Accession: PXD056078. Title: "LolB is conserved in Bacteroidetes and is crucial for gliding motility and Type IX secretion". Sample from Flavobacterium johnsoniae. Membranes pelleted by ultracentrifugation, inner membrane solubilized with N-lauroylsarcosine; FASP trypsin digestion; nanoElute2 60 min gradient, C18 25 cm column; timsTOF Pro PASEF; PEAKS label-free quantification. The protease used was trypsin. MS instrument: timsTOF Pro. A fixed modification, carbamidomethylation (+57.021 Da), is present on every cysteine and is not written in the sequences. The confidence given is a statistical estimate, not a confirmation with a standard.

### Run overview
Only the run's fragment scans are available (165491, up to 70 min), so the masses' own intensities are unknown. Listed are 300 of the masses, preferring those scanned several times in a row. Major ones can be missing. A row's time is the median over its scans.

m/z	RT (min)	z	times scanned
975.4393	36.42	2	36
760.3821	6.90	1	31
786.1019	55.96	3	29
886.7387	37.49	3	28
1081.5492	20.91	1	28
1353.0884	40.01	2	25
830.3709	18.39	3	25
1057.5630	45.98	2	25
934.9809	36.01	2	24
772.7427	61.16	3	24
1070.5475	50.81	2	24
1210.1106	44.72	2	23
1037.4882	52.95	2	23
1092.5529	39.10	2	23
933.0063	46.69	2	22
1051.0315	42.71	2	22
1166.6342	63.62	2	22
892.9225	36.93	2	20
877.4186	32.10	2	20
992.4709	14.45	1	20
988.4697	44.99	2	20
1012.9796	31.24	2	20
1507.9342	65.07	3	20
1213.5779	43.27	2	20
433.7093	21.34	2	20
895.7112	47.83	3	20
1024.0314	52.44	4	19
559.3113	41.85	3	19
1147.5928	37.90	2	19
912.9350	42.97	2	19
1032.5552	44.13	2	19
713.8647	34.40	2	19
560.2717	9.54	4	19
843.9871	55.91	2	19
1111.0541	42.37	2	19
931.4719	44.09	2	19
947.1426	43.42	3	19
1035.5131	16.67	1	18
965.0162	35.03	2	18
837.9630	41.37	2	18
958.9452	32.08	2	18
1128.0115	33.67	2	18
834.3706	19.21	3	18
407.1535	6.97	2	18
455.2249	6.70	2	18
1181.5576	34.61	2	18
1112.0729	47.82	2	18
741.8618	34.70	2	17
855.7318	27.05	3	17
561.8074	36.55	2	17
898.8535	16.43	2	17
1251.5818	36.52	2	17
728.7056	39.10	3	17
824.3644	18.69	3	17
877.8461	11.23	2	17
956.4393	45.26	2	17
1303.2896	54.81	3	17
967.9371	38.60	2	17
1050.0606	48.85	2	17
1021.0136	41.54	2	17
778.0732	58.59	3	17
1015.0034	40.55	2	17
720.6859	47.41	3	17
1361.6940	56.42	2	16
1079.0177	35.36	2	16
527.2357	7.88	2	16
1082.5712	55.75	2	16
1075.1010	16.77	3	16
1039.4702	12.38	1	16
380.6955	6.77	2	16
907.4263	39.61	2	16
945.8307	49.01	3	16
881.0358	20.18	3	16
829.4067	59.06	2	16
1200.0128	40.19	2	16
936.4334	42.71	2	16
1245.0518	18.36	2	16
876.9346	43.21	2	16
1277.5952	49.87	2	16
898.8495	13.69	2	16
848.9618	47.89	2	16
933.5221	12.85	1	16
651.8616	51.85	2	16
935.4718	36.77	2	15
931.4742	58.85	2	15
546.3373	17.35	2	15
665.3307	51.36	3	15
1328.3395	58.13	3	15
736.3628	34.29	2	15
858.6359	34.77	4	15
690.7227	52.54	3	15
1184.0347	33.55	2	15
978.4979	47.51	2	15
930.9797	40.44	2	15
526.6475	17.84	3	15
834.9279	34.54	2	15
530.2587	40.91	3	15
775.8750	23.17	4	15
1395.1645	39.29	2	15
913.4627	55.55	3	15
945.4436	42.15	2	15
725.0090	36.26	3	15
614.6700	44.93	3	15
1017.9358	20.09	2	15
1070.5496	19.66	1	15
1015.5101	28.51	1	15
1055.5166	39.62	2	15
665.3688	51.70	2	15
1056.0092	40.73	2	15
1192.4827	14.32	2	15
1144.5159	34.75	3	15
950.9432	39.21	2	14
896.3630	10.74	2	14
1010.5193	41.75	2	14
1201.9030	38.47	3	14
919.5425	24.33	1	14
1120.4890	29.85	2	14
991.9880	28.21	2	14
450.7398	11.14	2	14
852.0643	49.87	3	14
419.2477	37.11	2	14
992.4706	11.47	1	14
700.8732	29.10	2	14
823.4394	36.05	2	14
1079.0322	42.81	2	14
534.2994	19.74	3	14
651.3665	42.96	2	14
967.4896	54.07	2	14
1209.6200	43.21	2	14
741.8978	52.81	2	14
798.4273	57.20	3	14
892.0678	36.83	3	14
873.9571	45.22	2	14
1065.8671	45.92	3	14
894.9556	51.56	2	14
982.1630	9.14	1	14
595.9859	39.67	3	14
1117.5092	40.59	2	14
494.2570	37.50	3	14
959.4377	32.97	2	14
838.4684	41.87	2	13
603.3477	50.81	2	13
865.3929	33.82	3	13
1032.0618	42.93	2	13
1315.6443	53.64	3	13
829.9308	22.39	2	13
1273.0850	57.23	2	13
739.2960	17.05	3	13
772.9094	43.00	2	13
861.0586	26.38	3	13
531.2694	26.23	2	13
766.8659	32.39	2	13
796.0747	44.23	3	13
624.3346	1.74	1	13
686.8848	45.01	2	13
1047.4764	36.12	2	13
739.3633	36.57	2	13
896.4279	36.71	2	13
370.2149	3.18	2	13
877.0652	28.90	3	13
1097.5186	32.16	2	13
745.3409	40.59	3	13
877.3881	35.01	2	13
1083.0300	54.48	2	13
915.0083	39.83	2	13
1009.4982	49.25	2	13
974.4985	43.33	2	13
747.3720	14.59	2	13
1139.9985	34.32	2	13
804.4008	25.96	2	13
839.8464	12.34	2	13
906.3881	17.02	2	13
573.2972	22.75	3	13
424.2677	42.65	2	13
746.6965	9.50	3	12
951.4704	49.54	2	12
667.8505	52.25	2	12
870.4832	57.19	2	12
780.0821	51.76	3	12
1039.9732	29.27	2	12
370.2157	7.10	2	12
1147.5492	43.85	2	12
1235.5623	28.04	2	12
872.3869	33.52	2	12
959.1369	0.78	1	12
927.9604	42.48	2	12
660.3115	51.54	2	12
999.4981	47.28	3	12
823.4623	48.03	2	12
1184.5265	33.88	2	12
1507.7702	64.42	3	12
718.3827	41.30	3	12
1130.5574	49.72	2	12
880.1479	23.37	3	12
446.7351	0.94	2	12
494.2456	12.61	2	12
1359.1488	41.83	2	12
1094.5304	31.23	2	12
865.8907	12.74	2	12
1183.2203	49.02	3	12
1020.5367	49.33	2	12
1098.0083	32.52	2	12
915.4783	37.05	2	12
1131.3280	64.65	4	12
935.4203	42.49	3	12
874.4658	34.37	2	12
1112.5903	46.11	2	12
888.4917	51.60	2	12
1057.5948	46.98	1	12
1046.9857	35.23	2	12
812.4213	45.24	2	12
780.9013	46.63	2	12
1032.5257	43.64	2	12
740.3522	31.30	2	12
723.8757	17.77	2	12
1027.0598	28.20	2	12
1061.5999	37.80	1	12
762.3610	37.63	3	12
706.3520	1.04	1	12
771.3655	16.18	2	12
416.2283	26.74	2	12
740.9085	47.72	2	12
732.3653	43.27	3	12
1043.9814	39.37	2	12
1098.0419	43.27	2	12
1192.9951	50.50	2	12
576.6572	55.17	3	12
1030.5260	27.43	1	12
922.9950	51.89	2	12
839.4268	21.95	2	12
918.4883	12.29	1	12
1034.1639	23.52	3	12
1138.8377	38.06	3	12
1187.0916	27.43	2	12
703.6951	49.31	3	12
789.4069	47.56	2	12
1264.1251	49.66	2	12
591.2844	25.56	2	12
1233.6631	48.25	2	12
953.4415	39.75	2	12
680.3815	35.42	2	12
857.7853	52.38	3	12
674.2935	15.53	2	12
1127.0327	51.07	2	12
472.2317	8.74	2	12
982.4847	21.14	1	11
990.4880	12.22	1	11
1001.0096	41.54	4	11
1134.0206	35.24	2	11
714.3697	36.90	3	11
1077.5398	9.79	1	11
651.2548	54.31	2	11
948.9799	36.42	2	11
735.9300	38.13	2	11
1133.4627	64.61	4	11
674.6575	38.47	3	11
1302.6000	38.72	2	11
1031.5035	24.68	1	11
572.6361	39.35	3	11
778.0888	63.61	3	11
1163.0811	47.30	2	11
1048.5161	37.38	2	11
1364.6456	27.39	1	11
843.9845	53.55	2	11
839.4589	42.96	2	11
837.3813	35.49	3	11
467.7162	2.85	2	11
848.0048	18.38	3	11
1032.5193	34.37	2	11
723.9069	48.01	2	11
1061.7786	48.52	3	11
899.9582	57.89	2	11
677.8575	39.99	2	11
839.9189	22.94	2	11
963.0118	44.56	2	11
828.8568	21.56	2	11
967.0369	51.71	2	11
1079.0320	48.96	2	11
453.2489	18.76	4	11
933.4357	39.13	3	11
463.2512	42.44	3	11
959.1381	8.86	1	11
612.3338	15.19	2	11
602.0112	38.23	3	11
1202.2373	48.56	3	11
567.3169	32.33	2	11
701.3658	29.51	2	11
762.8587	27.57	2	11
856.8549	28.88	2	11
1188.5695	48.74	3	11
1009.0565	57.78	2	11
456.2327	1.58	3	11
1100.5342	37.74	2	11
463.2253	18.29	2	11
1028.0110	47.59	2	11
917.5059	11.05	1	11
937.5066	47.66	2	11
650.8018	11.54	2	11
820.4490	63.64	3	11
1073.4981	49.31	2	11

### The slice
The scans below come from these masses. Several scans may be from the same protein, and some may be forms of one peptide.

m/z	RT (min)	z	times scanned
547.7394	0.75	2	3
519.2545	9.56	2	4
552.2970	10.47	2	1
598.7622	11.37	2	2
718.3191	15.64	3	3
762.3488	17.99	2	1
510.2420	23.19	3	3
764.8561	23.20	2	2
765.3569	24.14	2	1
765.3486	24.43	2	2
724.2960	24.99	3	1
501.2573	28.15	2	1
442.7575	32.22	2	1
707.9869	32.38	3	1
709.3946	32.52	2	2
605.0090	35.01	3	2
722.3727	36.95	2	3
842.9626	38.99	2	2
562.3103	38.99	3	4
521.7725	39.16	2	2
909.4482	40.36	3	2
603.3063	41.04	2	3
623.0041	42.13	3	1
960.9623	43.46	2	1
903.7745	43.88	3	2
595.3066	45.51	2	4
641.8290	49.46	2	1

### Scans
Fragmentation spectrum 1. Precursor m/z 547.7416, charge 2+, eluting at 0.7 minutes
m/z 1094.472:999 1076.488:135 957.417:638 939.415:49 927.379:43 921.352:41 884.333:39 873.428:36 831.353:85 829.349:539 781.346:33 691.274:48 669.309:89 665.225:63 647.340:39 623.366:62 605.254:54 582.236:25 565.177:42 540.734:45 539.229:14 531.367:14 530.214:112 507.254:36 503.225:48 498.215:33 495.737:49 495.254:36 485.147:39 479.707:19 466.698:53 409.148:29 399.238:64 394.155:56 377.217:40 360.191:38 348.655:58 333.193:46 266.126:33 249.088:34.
Sequence: HQCYETTR (prob. 95%)
Source protein: Ferrochelatase (hemH, A5FLE0)
Fragment ions:
377.22 y3
669.31 y5
829.35 y6
957.42 y7
266.13 b2
360.19 y3-NH3
939.42 y7-H2O
539.23 precursor-NH3++
1094.47 precursor

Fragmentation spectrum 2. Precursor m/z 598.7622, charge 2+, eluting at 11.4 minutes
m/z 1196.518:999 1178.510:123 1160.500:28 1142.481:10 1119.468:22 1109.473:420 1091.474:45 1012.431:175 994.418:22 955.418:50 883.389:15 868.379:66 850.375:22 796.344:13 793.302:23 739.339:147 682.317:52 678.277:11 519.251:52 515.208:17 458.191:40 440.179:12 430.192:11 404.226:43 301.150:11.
Sequence: SPGSEGYDTAGR (prob. 99%)
Source protein: DUF3570 domain-containing protein (Fjoh_3759, A5FDE8)
Fragment ions:
404.23 y4
519.25 y5
682.32 y6
739.34 y7
868.38 y8
955.42 y9
1012.43 y10
1109.47 y11
458.19 b5
515.21 b6
678.28 b7
793.30 b8
850.38 y8-H2O
994.42 y10-H2O
1091.47 y11-H2O
440.18 b5-H2O
430.19 a5
1196.52 precursor

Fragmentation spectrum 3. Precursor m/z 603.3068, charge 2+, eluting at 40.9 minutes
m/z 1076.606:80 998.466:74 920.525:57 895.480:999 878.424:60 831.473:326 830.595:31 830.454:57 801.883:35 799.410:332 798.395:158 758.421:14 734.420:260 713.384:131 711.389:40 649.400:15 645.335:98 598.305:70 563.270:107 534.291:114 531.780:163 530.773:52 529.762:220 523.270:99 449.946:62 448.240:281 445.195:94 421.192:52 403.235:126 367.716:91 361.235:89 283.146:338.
Sequence: FYPSLM(+15.99)YLR (prob. 98%)
Source protein: DUF3570 domain-containing protein (Fjoh_3759, A5FDE8)
Fragment ions:
598.31 y4
711.39 y5
895.48 y7
448.24 y7++
734.42 y6-CH4SO
831.47 y7-CH4SO
283.15 a2

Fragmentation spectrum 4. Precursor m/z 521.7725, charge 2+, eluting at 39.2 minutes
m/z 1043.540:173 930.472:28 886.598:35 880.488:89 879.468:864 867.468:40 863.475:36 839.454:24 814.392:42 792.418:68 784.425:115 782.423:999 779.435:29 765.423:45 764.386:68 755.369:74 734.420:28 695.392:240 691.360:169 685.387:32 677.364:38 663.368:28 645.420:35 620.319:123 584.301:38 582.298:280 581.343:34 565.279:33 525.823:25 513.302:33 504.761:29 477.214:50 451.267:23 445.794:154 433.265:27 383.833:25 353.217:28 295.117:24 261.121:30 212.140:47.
Sequence: YPSLMYLR (prob. 99%)
Source protein: DUF3570 domain-containing protein (Fjoh_3759, A5FDE8)
Fragment ions:
451.27 y3
582.30 y4
695.39 y5
782.42 y6
879.47 y7
261.12 b2
565.28 y4-NH3

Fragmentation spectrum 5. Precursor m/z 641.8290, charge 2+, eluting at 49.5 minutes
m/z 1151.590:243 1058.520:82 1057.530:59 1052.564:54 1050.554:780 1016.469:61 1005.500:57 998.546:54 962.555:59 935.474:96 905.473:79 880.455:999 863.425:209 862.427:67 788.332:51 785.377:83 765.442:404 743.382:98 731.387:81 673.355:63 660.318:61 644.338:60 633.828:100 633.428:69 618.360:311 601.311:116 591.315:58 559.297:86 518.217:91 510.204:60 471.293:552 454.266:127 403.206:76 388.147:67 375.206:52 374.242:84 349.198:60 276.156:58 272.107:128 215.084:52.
Sequence: MTGIDFFPNLK (prob. 99%)
Source protein: DNA/RNA non-specific endonuclease (Fjoh_1431, A5FK04)
Fragment ions:
374.24 y3
471.29 y4
618.36 y5
765.44 y6
880.46 y7
1050.55 y9
1151.59 y10
403.21 b4
454.27 y4-NH3
863.43 y7-NH3
215.08 b2-H2O
272.11 b3-H2O
375.21 a4

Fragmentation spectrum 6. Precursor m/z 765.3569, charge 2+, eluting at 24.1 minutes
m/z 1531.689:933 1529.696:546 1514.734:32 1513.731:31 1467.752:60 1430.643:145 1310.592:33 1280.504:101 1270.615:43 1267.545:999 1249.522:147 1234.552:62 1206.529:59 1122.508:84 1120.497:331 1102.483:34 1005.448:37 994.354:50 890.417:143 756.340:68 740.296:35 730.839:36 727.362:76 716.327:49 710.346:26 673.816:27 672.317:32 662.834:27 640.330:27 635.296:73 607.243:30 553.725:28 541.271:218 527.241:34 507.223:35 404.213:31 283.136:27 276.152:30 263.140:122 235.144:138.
Sequence: VYFN(+0.98)DYSVHQEK (prob. 95%)
Source protein: DUF3570 domain-containing protein (Fjoh_3759, A5FDE8)
Fragment ions:
276.15 y2
404.21 y3
541.27 y4
640.33 y5
727.36 y6
890.42 y7
1005.45 y8
1120.50 y9
1267.55 y10
1430.64 y11
263.14 b2
710.35 y6-NH3
1102.48 y9-H2O
1249.52 y10-H2O
507.22 b4-H2O
235.14 a2
756.34 precursor-H2O++

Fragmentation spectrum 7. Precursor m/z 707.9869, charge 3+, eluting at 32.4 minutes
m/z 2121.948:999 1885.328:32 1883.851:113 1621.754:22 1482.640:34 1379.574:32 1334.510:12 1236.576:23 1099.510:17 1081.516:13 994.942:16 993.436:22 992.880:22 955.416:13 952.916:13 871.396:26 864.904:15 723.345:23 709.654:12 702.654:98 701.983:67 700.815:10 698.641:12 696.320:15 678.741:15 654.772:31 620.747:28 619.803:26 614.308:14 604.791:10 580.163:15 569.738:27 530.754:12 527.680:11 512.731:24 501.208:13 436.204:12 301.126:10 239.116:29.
Sequence: HTFDIEAGIDHYTSASSDR (prob. 90%)
Source protein: DUF3570 domain-containing protein (Fjoh_3759, A5FDE8)
Fragment ions:
723.35 y7
569.74 y10++
1621.75 y15
1883.85 y17
239.12 b2
501.21 b4
614.31 b5
871.40 b8
436.20 b8++
1099.51 b10
1236.58 b11
1081.52 b10-H2O
701.98 precursor-H2O+++
2121.95 precursor

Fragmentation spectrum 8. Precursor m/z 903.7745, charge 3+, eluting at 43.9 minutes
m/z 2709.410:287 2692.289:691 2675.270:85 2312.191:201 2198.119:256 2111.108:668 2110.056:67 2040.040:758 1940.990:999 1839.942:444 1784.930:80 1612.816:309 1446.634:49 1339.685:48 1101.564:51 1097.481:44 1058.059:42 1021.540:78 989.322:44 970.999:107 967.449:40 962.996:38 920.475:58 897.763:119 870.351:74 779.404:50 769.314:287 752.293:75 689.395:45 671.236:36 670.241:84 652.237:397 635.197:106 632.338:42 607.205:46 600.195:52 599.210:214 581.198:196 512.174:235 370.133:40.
Sequence: (-17.03)-QDGNNSAVTGGIGSEHLTDIANTIDVK (prob. 90%)
Source protein: DUF3570 domain-containing protein (Fjoh_3759, A5FDE8)
Fragment ions:
689.40 y6
1612.82 y15
1839.94 y18
920.48 y18++
1940.99 y19
971.00 y19++
2040.04 y20
2111.11 y21
2198.12 y22
2312.19 y23
512.17 b5
599.21 b6
670.24 b7
769.31 b8
870.35 b9
1097.48 b12
581.20 b6-H2O
652.24 b7-H2O
752.29 b8-NH3
897.76 precursor-H2O+++

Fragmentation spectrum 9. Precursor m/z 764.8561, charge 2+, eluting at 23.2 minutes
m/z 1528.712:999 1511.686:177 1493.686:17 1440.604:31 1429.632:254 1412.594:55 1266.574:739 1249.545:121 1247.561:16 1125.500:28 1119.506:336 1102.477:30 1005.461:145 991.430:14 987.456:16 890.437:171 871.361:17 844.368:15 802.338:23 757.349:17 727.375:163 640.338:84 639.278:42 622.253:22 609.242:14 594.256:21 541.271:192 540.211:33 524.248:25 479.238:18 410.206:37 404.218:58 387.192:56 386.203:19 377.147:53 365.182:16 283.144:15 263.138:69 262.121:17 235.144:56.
Compared with scan 6, this peptide measures about 1.00 Da lighter. Recurring here: that scan's b2, y3, y4, y5, y6, y7 and y8. Shifted by that mass: that scan's y9 to 1119.51, y11 to 1429.63.
Sequence: VYFNDYSVHQEK (prob. 99%)
Source protein: DUF3570 domain-containing protein (Fjoh_3759, A5FDE8)
Fragment ions:
404.22 y3
541.27 y4
640.34 y5
727.38 y6
890.44 y7
1005.46 y8
1119.51 y9
1266.57 y10
1429.63 y11
263.14 b2
410.21 b3
524.25 b4
639.28 b5
802.34 b6
1125.50 b9
386.20 y3-H2O
387.19 y3-NH3
987.46 y8-H2O
1102.48 y9-NH3
1249.55 y10-NH3
1412.59 y11-NH3
622.25 b5-NH3
871.36 b7-H2O
235.14 a2
1528.71 precursor
377.15 internal FND
540.21 internal YFND

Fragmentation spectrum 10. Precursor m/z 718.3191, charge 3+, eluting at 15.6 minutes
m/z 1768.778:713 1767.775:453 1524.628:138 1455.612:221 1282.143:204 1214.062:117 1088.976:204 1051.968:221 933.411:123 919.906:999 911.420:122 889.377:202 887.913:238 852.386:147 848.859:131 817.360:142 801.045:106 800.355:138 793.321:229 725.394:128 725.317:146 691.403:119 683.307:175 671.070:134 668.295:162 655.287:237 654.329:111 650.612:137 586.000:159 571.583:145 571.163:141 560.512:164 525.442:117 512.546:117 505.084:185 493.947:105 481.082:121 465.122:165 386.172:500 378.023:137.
Sequence: no reliable match

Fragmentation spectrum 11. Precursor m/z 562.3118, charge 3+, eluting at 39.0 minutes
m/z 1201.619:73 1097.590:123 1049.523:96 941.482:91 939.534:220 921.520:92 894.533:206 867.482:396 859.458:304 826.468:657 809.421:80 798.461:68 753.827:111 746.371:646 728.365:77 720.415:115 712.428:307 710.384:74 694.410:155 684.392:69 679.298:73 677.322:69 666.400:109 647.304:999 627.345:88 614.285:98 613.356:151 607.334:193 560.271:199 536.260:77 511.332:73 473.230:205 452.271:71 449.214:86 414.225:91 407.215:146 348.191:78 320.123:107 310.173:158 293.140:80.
Sequence: LKLEEVNLVSSYYK (prob. 99%)
Source protein: DUF3570 domain-containing protein (Fjoh_3759, A5FDE8)
Fragment ions:
310.17 y2
560.27 y4
647.30 y5
746.37 y6
859.46 y7
1201.62 y10
613.36 b5
712.43 b6
826.47 b7
728.37 y6-H2O
694.41 b6-H2O

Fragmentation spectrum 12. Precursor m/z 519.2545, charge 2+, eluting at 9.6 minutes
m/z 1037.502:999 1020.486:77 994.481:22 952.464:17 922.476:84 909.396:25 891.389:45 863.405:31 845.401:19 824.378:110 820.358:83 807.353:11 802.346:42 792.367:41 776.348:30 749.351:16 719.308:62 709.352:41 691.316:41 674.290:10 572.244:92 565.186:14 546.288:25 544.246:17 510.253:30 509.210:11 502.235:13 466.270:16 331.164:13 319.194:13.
Sequence: DRNGEFTAK (prob. 99%)
Source protein: DUF3570 domain-containing protein (Fjoh_3759, A5FDE8)
Fragment ions:
319.19 y3
466.27 y4
922.48 y8
572.24 b5
719.31 b6
820.36 b7
891.39 b8
749.35 y7-NH3
802.35 b7-H2O
544.25 a5
691.32 a6
792.37 a7
863.41 a8
510.25 precursor-H2O++
1037.50 precursor

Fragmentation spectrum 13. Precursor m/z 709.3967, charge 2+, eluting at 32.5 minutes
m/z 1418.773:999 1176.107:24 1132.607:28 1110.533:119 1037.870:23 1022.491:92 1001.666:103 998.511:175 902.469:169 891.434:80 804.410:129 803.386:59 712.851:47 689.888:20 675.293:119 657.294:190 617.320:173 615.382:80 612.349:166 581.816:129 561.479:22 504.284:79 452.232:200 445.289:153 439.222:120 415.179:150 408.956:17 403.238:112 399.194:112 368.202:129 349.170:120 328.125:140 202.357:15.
Sequence: AIAFLVPNKDSDK (prob. 90%)
Source protein: DNA/RNA non-specific endonuclease (Fjoh_1431, A5FK04)
Fragment ions:
349.17 y3
803.39 y7
902.47 y8
581.82 y10++
617.32 y11++
403.24 b4
615.38 b6
998.51 y9-NH3

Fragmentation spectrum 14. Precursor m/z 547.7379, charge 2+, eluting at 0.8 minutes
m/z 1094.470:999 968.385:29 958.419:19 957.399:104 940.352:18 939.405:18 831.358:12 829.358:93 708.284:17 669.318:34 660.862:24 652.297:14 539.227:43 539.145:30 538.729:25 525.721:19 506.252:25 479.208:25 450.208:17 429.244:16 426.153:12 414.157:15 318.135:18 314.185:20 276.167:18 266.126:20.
Same precursor as scan 1 and at about the same time. Shared peaks include scan 1's b2, y5, y6 and y7.
Sequence: HQCYETTR (prob. 99%)
Source protein: Ferrochelatase (hemH, A5FLE0)
Fragment ions:
276.17 y2
506.25 y4
669.32 y5
829.36 y6
957.40 y7
479.21 y7++
266.13 b2
426.15 b3
652.30 y5-NH3
939.41 y7-H2O
538.73 precursor-H2O++
539.23 precursor-NH3++
1094.47 precursor

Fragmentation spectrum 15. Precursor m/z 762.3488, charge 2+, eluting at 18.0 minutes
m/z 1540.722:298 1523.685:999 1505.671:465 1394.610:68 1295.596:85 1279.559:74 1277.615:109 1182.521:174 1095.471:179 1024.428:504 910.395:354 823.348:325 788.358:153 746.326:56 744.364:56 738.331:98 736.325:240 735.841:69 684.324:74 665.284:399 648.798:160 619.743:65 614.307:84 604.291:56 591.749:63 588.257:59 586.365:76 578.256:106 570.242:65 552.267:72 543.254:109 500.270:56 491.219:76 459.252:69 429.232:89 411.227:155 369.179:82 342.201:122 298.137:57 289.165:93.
Sequence: IDLSANSSASSSDNR (prob. 99%)
Source protein: DUF3570 domain-containing protein (Fjoh_3759, A5FDE8)
Fragment ions:
289.17 y2
491.22 y4
578.26 y5
665.28 y6
736.33 y7
823.35 y8
910.40 y9
1024.43 y10
1095.47 y11
1182.52 y12
591.75 y12++
1295.60 y13
342.20 b3
429.23 b4
500.27 b5
614.31 b6
411.23 b4-H2O
684.32 b7-NH3
1523.69 precursor

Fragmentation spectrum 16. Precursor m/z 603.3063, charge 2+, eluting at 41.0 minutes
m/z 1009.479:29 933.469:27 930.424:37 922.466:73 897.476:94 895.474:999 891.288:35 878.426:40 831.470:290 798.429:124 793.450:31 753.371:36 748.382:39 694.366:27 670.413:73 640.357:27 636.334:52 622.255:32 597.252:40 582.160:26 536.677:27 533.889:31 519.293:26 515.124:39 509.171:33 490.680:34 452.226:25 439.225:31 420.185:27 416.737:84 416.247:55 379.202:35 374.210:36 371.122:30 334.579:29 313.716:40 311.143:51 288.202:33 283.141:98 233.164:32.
Sequence: FYPSLM(+15.99)YLR (prob. 90%)
Source protein: DUF3570 domain-containing protein (Fjoh_3759, A5FDE8)
Fragment ions:
288.20 y2
798.43 y6
895.47 y7
311.14 b2
694.37 y5-NH3
831.47 y7-CH4SO
439.23 y7-H2O++
283.14 a2

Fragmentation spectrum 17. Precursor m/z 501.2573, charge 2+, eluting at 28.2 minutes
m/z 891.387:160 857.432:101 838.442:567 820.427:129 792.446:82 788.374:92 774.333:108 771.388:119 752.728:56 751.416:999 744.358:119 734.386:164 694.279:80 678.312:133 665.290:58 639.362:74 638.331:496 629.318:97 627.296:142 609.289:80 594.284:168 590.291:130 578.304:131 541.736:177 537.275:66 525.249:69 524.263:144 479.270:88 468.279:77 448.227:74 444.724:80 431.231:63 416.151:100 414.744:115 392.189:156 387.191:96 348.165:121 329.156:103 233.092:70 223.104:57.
Sequence: YSLTFQSR (prob. 98%)
Source protein: Ferrochelatase (hemH, A5FLE0)
Fragment ions:
537.28 y4
638.33 y5
751.42 y6
838.44 y7
734.39 y6-NH3
820.43 y7-H2O
233.09 b2-H2O
594.28 b5-H2O
223.10 a2

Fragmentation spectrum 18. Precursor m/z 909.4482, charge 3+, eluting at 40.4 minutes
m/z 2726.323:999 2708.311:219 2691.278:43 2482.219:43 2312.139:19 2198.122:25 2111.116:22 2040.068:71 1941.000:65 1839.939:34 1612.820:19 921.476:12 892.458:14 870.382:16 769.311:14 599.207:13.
Relative to scan 8, this peptide measures about 17.02 Da heavier. Recurring here: that scan's y15, y18, y19, y20, y21 and y22.
Sequence: QDGNNSAVTGGIGSEHLTDIANTIDVK (prob. 90%)
Source protein: DUF3570 domain-containing protein (Fjoh_3759, A5FDE8)
Fragment ions:
1612.82 y15
1839.94 y18
1941.00 y19
2040.07 y20
2111.12 y21
2198.12 y22
2312.14 y23
599.21 b6-NH3
769.31 b8-NH3
2726.32 precursor

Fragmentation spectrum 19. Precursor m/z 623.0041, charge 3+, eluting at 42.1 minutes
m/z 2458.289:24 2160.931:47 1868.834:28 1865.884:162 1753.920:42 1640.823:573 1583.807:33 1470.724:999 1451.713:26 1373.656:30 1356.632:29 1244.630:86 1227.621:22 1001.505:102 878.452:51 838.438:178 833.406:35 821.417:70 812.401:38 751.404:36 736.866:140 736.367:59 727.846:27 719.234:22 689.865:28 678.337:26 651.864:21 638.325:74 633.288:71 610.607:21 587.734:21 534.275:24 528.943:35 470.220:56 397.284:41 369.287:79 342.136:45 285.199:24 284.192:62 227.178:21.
Compared with scan 17, the neutral mass is about 865.49 Da heavier. Shared peaks include that scan's y5, y6 and y7.
Sequence: LLGLPEDKYSLTFQSR (prob. 99%)
Source protein: Ferrochelatase (hemH, A5FLE0)
Fragment ions:
638.33 y5
751.40 y6
838.44 y7
1001.51 y8
1244.63 y10
1373.66 y11
1470.72 y12
1583.81 y13
1640.82 y14
1753.92 y15
227.18 b2
284.19 b3
397.28 b4
821.42 y7-NH3
1227.62 y10-NH3
1356.63 y11-NH3
678.34 y11-H2O++
812.40 y14-NH3++
369.29 a4
633.29 internal PEDKY

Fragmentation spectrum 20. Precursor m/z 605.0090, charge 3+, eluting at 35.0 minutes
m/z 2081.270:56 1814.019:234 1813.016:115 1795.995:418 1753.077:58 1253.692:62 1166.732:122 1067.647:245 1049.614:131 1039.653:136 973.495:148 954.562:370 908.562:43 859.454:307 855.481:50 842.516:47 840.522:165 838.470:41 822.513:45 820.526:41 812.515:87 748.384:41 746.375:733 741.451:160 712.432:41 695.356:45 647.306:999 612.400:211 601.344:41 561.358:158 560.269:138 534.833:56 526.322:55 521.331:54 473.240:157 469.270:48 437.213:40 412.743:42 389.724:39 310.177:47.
Compared with scan 11, this peptide measures about 128.09 Da heavier. The peaks in common include that scan's y2, y4, y5, y6 and y7. Moved by the same mass: that scan's b5 to 741.45 (b6 here), b6 to 840.52 (b7 here), b7 to 954.56 (b8 here).
Sequence: KLKLEEVNLVSSYYK (prob. 99%)
Source protein: DUF3570 domain-containing protein (Fjoh_3759, A5FDE8)
Fragment ions:
310.18 y2
473.24 y3
560.27 y4
647.31 y5
746.38 y6
859.45 y7
973.50 y8
612.40 b5
741.45 b6
840.52 b7
954.56 b8
1067.65 b9
1166.73 b10
822.51 b7-H2O
469.27 b8-NH3++
1039.65 a9
1813.02 precursor
1814.02 precursor M+1

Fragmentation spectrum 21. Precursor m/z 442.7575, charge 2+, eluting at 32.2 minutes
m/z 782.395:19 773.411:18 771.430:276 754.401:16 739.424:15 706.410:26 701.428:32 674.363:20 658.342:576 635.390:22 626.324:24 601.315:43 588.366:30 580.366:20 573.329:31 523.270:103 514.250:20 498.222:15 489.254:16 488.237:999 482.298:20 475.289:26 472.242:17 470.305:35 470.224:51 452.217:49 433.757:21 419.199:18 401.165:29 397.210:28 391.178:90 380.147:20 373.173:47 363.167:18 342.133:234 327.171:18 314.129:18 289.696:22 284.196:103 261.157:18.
Compared with scan 19, this peptide measures about 982.49 Da lighter. The peaks in common include that scan's b3. Shifted by that mass: scan 19's y12 to 488.24 (y4 here), y13 to 601.32 (y5 here), y14 to 658.34 (y6 here), y15 to 771.43 (y7 here).
Sequence: LLGLPEDK (prob. 99%)
Source protein: Ferrochelatase (hemH, A5FLE0)
Fragment ions:
391.18 y3
488.24 y4
601.32 y5
658.34 y6
771.43 y7
284.20 b3
373.17 y3-H2O
470.22 y4-H2O
754.40 y7-NH3
433.76 precursor-H2O++
397.21 internal GLPE

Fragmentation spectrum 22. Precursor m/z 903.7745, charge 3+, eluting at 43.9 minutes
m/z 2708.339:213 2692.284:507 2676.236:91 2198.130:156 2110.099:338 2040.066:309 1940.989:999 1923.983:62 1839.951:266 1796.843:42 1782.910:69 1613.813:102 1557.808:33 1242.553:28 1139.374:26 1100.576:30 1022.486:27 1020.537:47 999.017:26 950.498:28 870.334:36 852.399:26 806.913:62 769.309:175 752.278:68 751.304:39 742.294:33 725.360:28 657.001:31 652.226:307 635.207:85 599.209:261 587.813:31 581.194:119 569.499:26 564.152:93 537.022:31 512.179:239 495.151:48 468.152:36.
Same precursor as scan 8 and at about the same time. The peaks in common include that scan's b5, b6, b8, y18, y19, y20 and y22.
Sequence: (-17.03)-QDGNNSAVTGGIGSEHLTDIANTIDVK (prob. 90%)
Source protein: DUF3570 domain-containing protein (Fjoh_3759, A5FDE8)
Fragment ions:
806.91 y15++
1782.91 y17
1839.95 y18
1940.99 y19
2040.07 y20
1020.54 y20++
2198.13 y22
512.18 b5
599.21 b6
769.31 b8
1923.98 y19-NH3
495.15 b5-NH3
581.19 b6-H2O
652.23 b7-H2O
751.30 b8-H2O
752.28 b8-NH3
852.40 b18-H2O++

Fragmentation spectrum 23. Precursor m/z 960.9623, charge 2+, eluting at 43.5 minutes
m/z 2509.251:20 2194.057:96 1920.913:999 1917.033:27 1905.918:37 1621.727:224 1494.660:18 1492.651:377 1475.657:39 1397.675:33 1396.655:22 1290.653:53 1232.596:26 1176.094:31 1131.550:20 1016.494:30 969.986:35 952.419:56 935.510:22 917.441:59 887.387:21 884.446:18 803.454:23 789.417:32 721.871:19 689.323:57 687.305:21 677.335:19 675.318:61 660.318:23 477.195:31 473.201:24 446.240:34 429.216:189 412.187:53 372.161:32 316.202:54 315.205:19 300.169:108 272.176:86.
Sequence: WLEPYTDVEIDNMPAK (prob. 99%)
Source protein: Ferrochelatase (hemH, A5FLE0)
Fragment ions:
315.21 y3
446.24 y4
675.32 y6
917.44 y8
1016.49 y9
1131.55 y10
1232.60 y11
1621.73 y14
300.17 b2
429.22 b3
689.32 b5
1475.66 b12
887.39 b7-H2O
272.18 a2
1920.91 precursor
477.20 internal PYTD

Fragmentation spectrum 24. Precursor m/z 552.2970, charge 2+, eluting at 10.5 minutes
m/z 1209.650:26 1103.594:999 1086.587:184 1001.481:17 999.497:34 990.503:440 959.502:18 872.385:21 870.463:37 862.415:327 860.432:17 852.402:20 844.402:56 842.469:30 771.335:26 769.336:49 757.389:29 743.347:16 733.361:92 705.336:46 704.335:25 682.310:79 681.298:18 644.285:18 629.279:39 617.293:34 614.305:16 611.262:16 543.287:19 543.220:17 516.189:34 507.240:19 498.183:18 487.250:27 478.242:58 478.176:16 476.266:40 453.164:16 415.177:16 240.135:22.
Sequence: IKEEQEISK (prob. 99%)
Source protein: NAD-dependent epimerase/dehydratase (Fjoh_3195, A5FF08)
Fragment ions:
476.27 y4
733.36 y6
862.42 y7
990.50 y8
870.46 b7
844.40 y7-H2O
487.25 y8-NH3++
543.29 precursor-H2O++
516.19 internal EEQE

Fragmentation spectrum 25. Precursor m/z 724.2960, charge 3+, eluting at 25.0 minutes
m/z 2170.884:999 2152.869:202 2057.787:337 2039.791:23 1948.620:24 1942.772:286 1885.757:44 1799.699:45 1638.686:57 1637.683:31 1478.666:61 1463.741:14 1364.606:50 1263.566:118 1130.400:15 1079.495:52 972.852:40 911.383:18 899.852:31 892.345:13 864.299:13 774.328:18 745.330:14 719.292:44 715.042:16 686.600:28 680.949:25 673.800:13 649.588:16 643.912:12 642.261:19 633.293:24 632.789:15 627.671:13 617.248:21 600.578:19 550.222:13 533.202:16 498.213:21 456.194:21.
Sequence: IDGSCCNTPSPAHEFCYR (prob. 99%)
Source protein: Ferrochelatase (hemH, A5FLE0)
Fragment ions:
498.21 y3
774.33 y5
911.38 y6
456.19 y6++
1263.57 y10
1364.61 y11
1478.67 y12
1638.69 y13
899.85 y14++
1885.76 y15
1942.77 y16
2057.79 y17
686.60 y17+++
533.20 b5
673.80 y11-H2O++
2039.79 y17-H2O
2170.88 precursor

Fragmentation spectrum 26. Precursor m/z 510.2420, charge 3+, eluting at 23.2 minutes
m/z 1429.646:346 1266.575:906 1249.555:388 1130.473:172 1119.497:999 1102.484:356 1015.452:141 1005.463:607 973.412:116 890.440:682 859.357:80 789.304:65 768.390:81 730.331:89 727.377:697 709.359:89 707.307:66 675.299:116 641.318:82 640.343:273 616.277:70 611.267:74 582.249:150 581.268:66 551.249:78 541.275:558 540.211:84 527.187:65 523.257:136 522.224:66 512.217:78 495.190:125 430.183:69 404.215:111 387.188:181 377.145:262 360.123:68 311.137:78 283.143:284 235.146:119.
The same neutral mass as scan 9, in a different charge state and at about the same time. Recurring here: that scan's y4, y5, y6, y7, y8, y9, y10 and y11.
Sequence: VYFNDYSVHQEK (prob. 99%)
Source protein: DUF3570 domain-containing protein (Fjoh_3759, A5FDE8)
Fragment ions:
404.22 y3
541.28 y4
640.34 y5
727.38 y6
890.44 y7
1005.46 y8
1119.50 y9
1266.58 y10
1429.65 y11
387.19 y3-NH3
523.26 y4-H2O
709.36 y6-H2O
1102.48 y9-NH3
551.25 y9-H2O++
1249.56 y10-NH3
235.15 a2
283.14 internal YF-CO
311.14 internal YF
377.15 internal FND
540.21 internal YFND

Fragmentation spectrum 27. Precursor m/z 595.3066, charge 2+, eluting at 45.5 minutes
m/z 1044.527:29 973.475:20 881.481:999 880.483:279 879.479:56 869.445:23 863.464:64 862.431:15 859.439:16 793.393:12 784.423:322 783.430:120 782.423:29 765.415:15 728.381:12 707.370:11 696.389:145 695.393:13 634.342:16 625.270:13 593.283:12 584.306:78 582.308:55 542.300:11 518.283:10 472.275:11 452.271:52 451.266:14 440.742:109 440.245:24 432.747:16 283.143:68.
Relative to scan 3, this peptide measures about 16.00 Da lighter. Shifted by that mass, divided by the ion's charge: that scan's y4 to 582.31, y5 to 695.39, y7 to 879.48, y7++ to 440.25.
Sequence: FYPSLMYLR (prob. 90%)
Source protein: DUF3570 domain-containing protein (Fjoh_3759, A5FDE8)
Fragment ions:
451.27 y3
582.31 y4
695.39 y5
782.42 y6
879.48 y7
440.25 y7++
283.14 a2

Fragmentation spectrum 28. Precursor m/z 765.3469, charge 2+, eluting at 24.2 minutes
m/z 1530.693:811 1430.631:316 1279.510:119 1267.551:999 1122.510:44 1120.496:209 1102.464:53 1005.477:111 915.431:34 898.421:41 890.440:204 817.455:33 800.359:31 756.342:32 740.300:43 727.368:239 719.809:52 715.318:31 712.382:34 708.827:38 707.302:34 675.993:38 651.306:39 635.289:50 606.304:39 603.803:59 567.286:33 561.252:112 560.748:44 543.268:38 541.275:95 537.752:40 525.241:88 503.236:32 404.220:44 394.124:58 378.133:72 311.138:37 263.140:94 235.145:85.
Same precursor as scan 6 and at about the same time. Shared peaks include that scan's b2, y3, y4, y6, y9, y10 and y11.
Sequence: VYFN(+0.98)DYSVHQEK (prob. 99%)
Source protein: DUF3570 domain-containing protein (Fjoh_3759, A5FDE8)
Fragment ions:
404.22 y3
541.28 y4
727.37 y6
890.44 y7
1005.48 y8
503.24 y8++
1120.50 y9
560.75 y9++
1267.55 y10
1430.63 y11
263.14 b2
525.24 b4
1102.46 y9-H2O
707.30 y11-NH3++
235.15 a2
756.34 precursor-H2O++
311.14 internal YF
378.13 internal FN(+0.98)D
394.12 internal N(+0.98)DY

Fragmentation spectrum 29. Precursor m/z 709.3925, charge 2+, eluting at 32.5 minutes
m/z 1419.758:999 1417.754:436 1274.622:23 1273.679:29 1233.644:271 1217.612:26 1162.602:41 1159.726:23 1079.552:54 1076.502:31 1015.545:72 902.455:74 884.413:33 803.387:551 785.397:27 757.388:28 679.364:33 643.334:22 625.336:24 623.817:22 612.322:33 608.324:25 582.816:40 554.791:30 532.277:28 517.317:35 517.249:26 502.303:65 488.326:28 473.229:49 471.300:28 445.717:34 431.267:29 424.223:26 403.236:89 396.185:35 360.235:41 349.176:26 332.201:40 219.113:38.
Same precursor as scan 13 and at about the same time. The peaks in common include that scan's b4, y3, y7 and y8.
Sequence: AIAFLVPNKDSDK (prob. 99%)
Source protein: DNA/RNA non-specific endonuclease (Fjoh_1431, A5FK04)
Fragment ions:
349.18 y3
803.39 y7
902.46 y8
1015.55 y9
1162.60 y10
1233.64 y11
403.24 b4
608.32 y11-H2O++
431.27 internal AFLV

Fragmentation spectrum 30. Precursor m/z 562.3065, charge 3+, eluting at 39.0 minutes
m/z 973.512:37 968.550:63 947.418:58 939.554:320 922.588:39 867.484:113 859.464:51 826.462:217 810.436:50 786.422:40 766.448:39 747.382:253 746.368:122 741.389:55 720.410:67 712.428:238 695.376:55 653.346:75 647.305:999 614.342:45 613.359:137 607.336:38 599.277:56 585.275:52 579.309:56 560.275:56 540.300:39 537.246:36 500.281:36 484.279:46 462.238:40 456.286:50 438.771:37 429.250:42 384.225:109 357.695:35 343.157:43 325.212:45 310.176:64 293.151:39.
Same precursor as scan 11 and at about the same time. The peaks in common include that scan's b5, b6, b7, y2, y4, y5, y6 and y7.
Sequence: LKLEEVNLVSSYYK (prob. 99%)
Source protein: DUF3570 domain-containing protein (Fjoh_3759, A5FDE8)
Fragment ions:
310.18 y2
560.28 y4
647.31 y5
746.37 y6
859.46 y7
973.51 y8
786.42 y13++
613.36 b5
712.43 b6
826.46 b7
939.55 b8
293.15 y2-NH3

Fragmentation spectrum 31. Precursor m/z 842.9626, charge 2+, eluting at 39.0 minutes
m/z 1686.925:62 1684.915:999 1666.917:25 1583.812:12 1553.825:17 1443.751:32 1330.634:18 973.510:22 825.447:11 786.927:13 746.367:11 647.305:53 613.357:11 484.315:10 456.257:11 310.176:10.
Same neutral mass as scan 11, at another charge and at about the same time. The peaks in common include scan 11's b5, y2, y5 and y6.
Sequence: LKLEEVNLVSSYYK (prob. 90%)
Source protein: DUF3570 domain-containing protein (Fjoh_3759, A5FDE8)
Fragment ions:
310.18 y2
647.31 y5
746.37 y6
973.51 y8
1330.63 y11
1443.75 y12
484.32 b4
613.36 b5
1553.83 y13-H2O
1684.92 precursor

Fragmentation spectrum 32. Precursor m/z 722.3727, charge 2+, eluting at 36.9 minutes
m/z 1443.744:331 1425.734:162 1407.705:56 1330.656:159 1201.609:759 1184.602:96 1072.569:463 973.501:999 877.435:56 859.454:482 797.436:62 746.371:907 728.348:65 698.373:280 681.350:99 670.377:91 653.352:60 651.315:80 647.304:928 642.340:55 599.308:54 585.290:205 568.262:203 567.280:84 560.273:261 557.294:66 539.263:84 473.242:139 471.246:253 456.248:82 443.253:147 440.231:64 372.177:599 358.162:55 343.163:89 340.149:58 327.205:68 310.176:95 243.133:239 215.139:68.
Against scan 30, this peptide measures about 241.17 Da lighter. The peaks in common include that scan's y2, y4, y5, y6, y7 and y8. Shifted by that mass: scan 30's b7 to 585.29 (b5 here), b8 to 698.37 (b6 here).
Sequence: LEEVNLVSSYYK (prob. 99%)
Source protein: DUF3570 domain-containing protein (Fjoh_3759, A5FDE8)
Fragment ions:
310.18 y2
473.24 y3
560.27 y4
647.30 y5
746.37 y6
859.45 y7
973.50 y8
1072.57 y9
1201.61 y10
1330.66 y11
243.13 b2
372.18 b3
471.25 b4
585.29 b5
698.37 b6
797.44 b7
567.28 b5-H2O
568.26 b5-NH3
681.35 b6-NH3
215.14 a2
443.25 a4
557.29 a5
670.38 a6
1443.74 precursor
327.21 internal VNL
340.15 internal EEV-H2O
343.16 internal EVN
358.16 internal EEV
456.25 internal EVNL

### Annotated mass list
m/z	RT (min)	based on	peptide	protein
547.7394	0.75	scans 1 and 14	HQCYETTR	hemH
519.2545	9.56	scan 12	DRNGEFTAK	DUF3570 domain-containing protein (A5FDE8)
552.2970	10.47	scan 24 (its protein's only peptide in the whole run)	IKEEQEISK	NAD-dependent epimerase/dehydratase (A5FF08) (rests on one peptide)
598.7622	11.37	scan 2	SPGSEGYDTAGR	DUF3570 domain-containing protein (A5FDE8)
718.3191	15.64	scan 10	unassigned	-
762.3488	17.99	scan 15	IDLSANSSASSSDNR	DUF3570 domain-containing protein (A5FDE8)
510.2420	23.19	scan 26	VYFNDYSVHQEK	DUF3570 domain-containing protein (A5FDE8)
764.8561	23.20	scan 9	VYFNDYSVHQEK	DUF3570 domain-containing protein (A5FDE8)
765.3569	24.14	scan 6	VYFN(+0.98)DYSVHQEK	DUF3570 domain-containing protein (A5FDE8)
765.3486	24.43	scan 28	VYFN(+0.98)DYSVHQEK	DUF3570 domain-containing protein (A5FDE8)
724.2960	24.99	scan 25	IDGSCCNTPSPAHEFCYR	hemH
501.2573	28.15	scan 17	YSLTFQSR	hemH
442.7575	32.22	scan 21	LLGLPEDK	hemH
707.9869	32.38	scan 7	HTFDIEAGIDHYTSASSDR	DUF3570 domain-containing protein (A5FDE8)
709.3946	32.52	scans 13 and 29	AIAFLVPNKDSDK	DNA/RNA non-specific endonuclease (A5FK04)
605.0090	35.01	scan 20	KLKLEEVNLVSSYYK	DUF3570 domain-containing protein (A5FDE8)
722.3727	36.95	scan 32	LEEVNLVSSYYK	DUF3570 domain-containing protein (A5FDE8)
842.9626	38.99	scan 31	LKLEEVNLVSSYYK	DUF3570 domain-containing protein (A5FDE8)
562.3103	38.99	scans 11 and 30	LKLEEVNLVSSYYK	DUF3570 domain-containing protein (A5FDE8)
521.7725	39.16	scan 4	YPSLMYLR	DUF3570 domain-containing protein (A5FDE8)
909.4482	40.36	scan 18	QDGNNSAVTGGIGSEHLTDIANTIDVK	DUF3570 domain-containing protein (A5FDE8)
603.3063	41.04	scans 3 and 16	FYPSLM(+15.99)YLR	DUF3570 domain-containing protein (A5FDE8)
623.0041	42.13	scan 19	LLGLPEDKYSLTFQSR	hemH
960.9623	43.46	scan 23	WLEPYTDVEIDNMPAK	hemH
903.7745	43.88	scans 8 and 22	(-17.03)-QDGNNSAVTGGIGSEHLTDIANTIDVK	DUF3570 domain-containing protein (A5FDE8)
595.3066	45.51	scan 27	FYPSLMYLR	DUF3570 domain-containing protein (A5FDE8)
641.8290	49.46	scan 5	MTGIDFFPNLK	DNA/RNA non-specific endonuclease (A5FK04)

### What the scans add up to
- Scans 1, 14, 17, 19, 21, 23 and 25: 6 peptides of Ferrochelatase (hemH, A5FLE0). These scans cover residues 207-232, 237-252 and 258-273 of its 337 residues.
- Scans 2, 3, 4, 6, 7, 8, 9, 11, 12, 15, 16, 18, 20, 22, 26, 27, 28, 30, 31 and 32: 11 peptides of DUF3570 domain-containing protein (Fjoh_3759, A5FDE8). These scans cover residues 33-74, 85-127, 163-171, 189-200 and 239-250 of its 394 residues.
- Scans 5, 13 and 29: 2 peptides of DNA/RNA non-specific endonuclease (Fjoh_1431, A5FK04). These scans cover residues 220-232 and 247-257 of its 265 residues.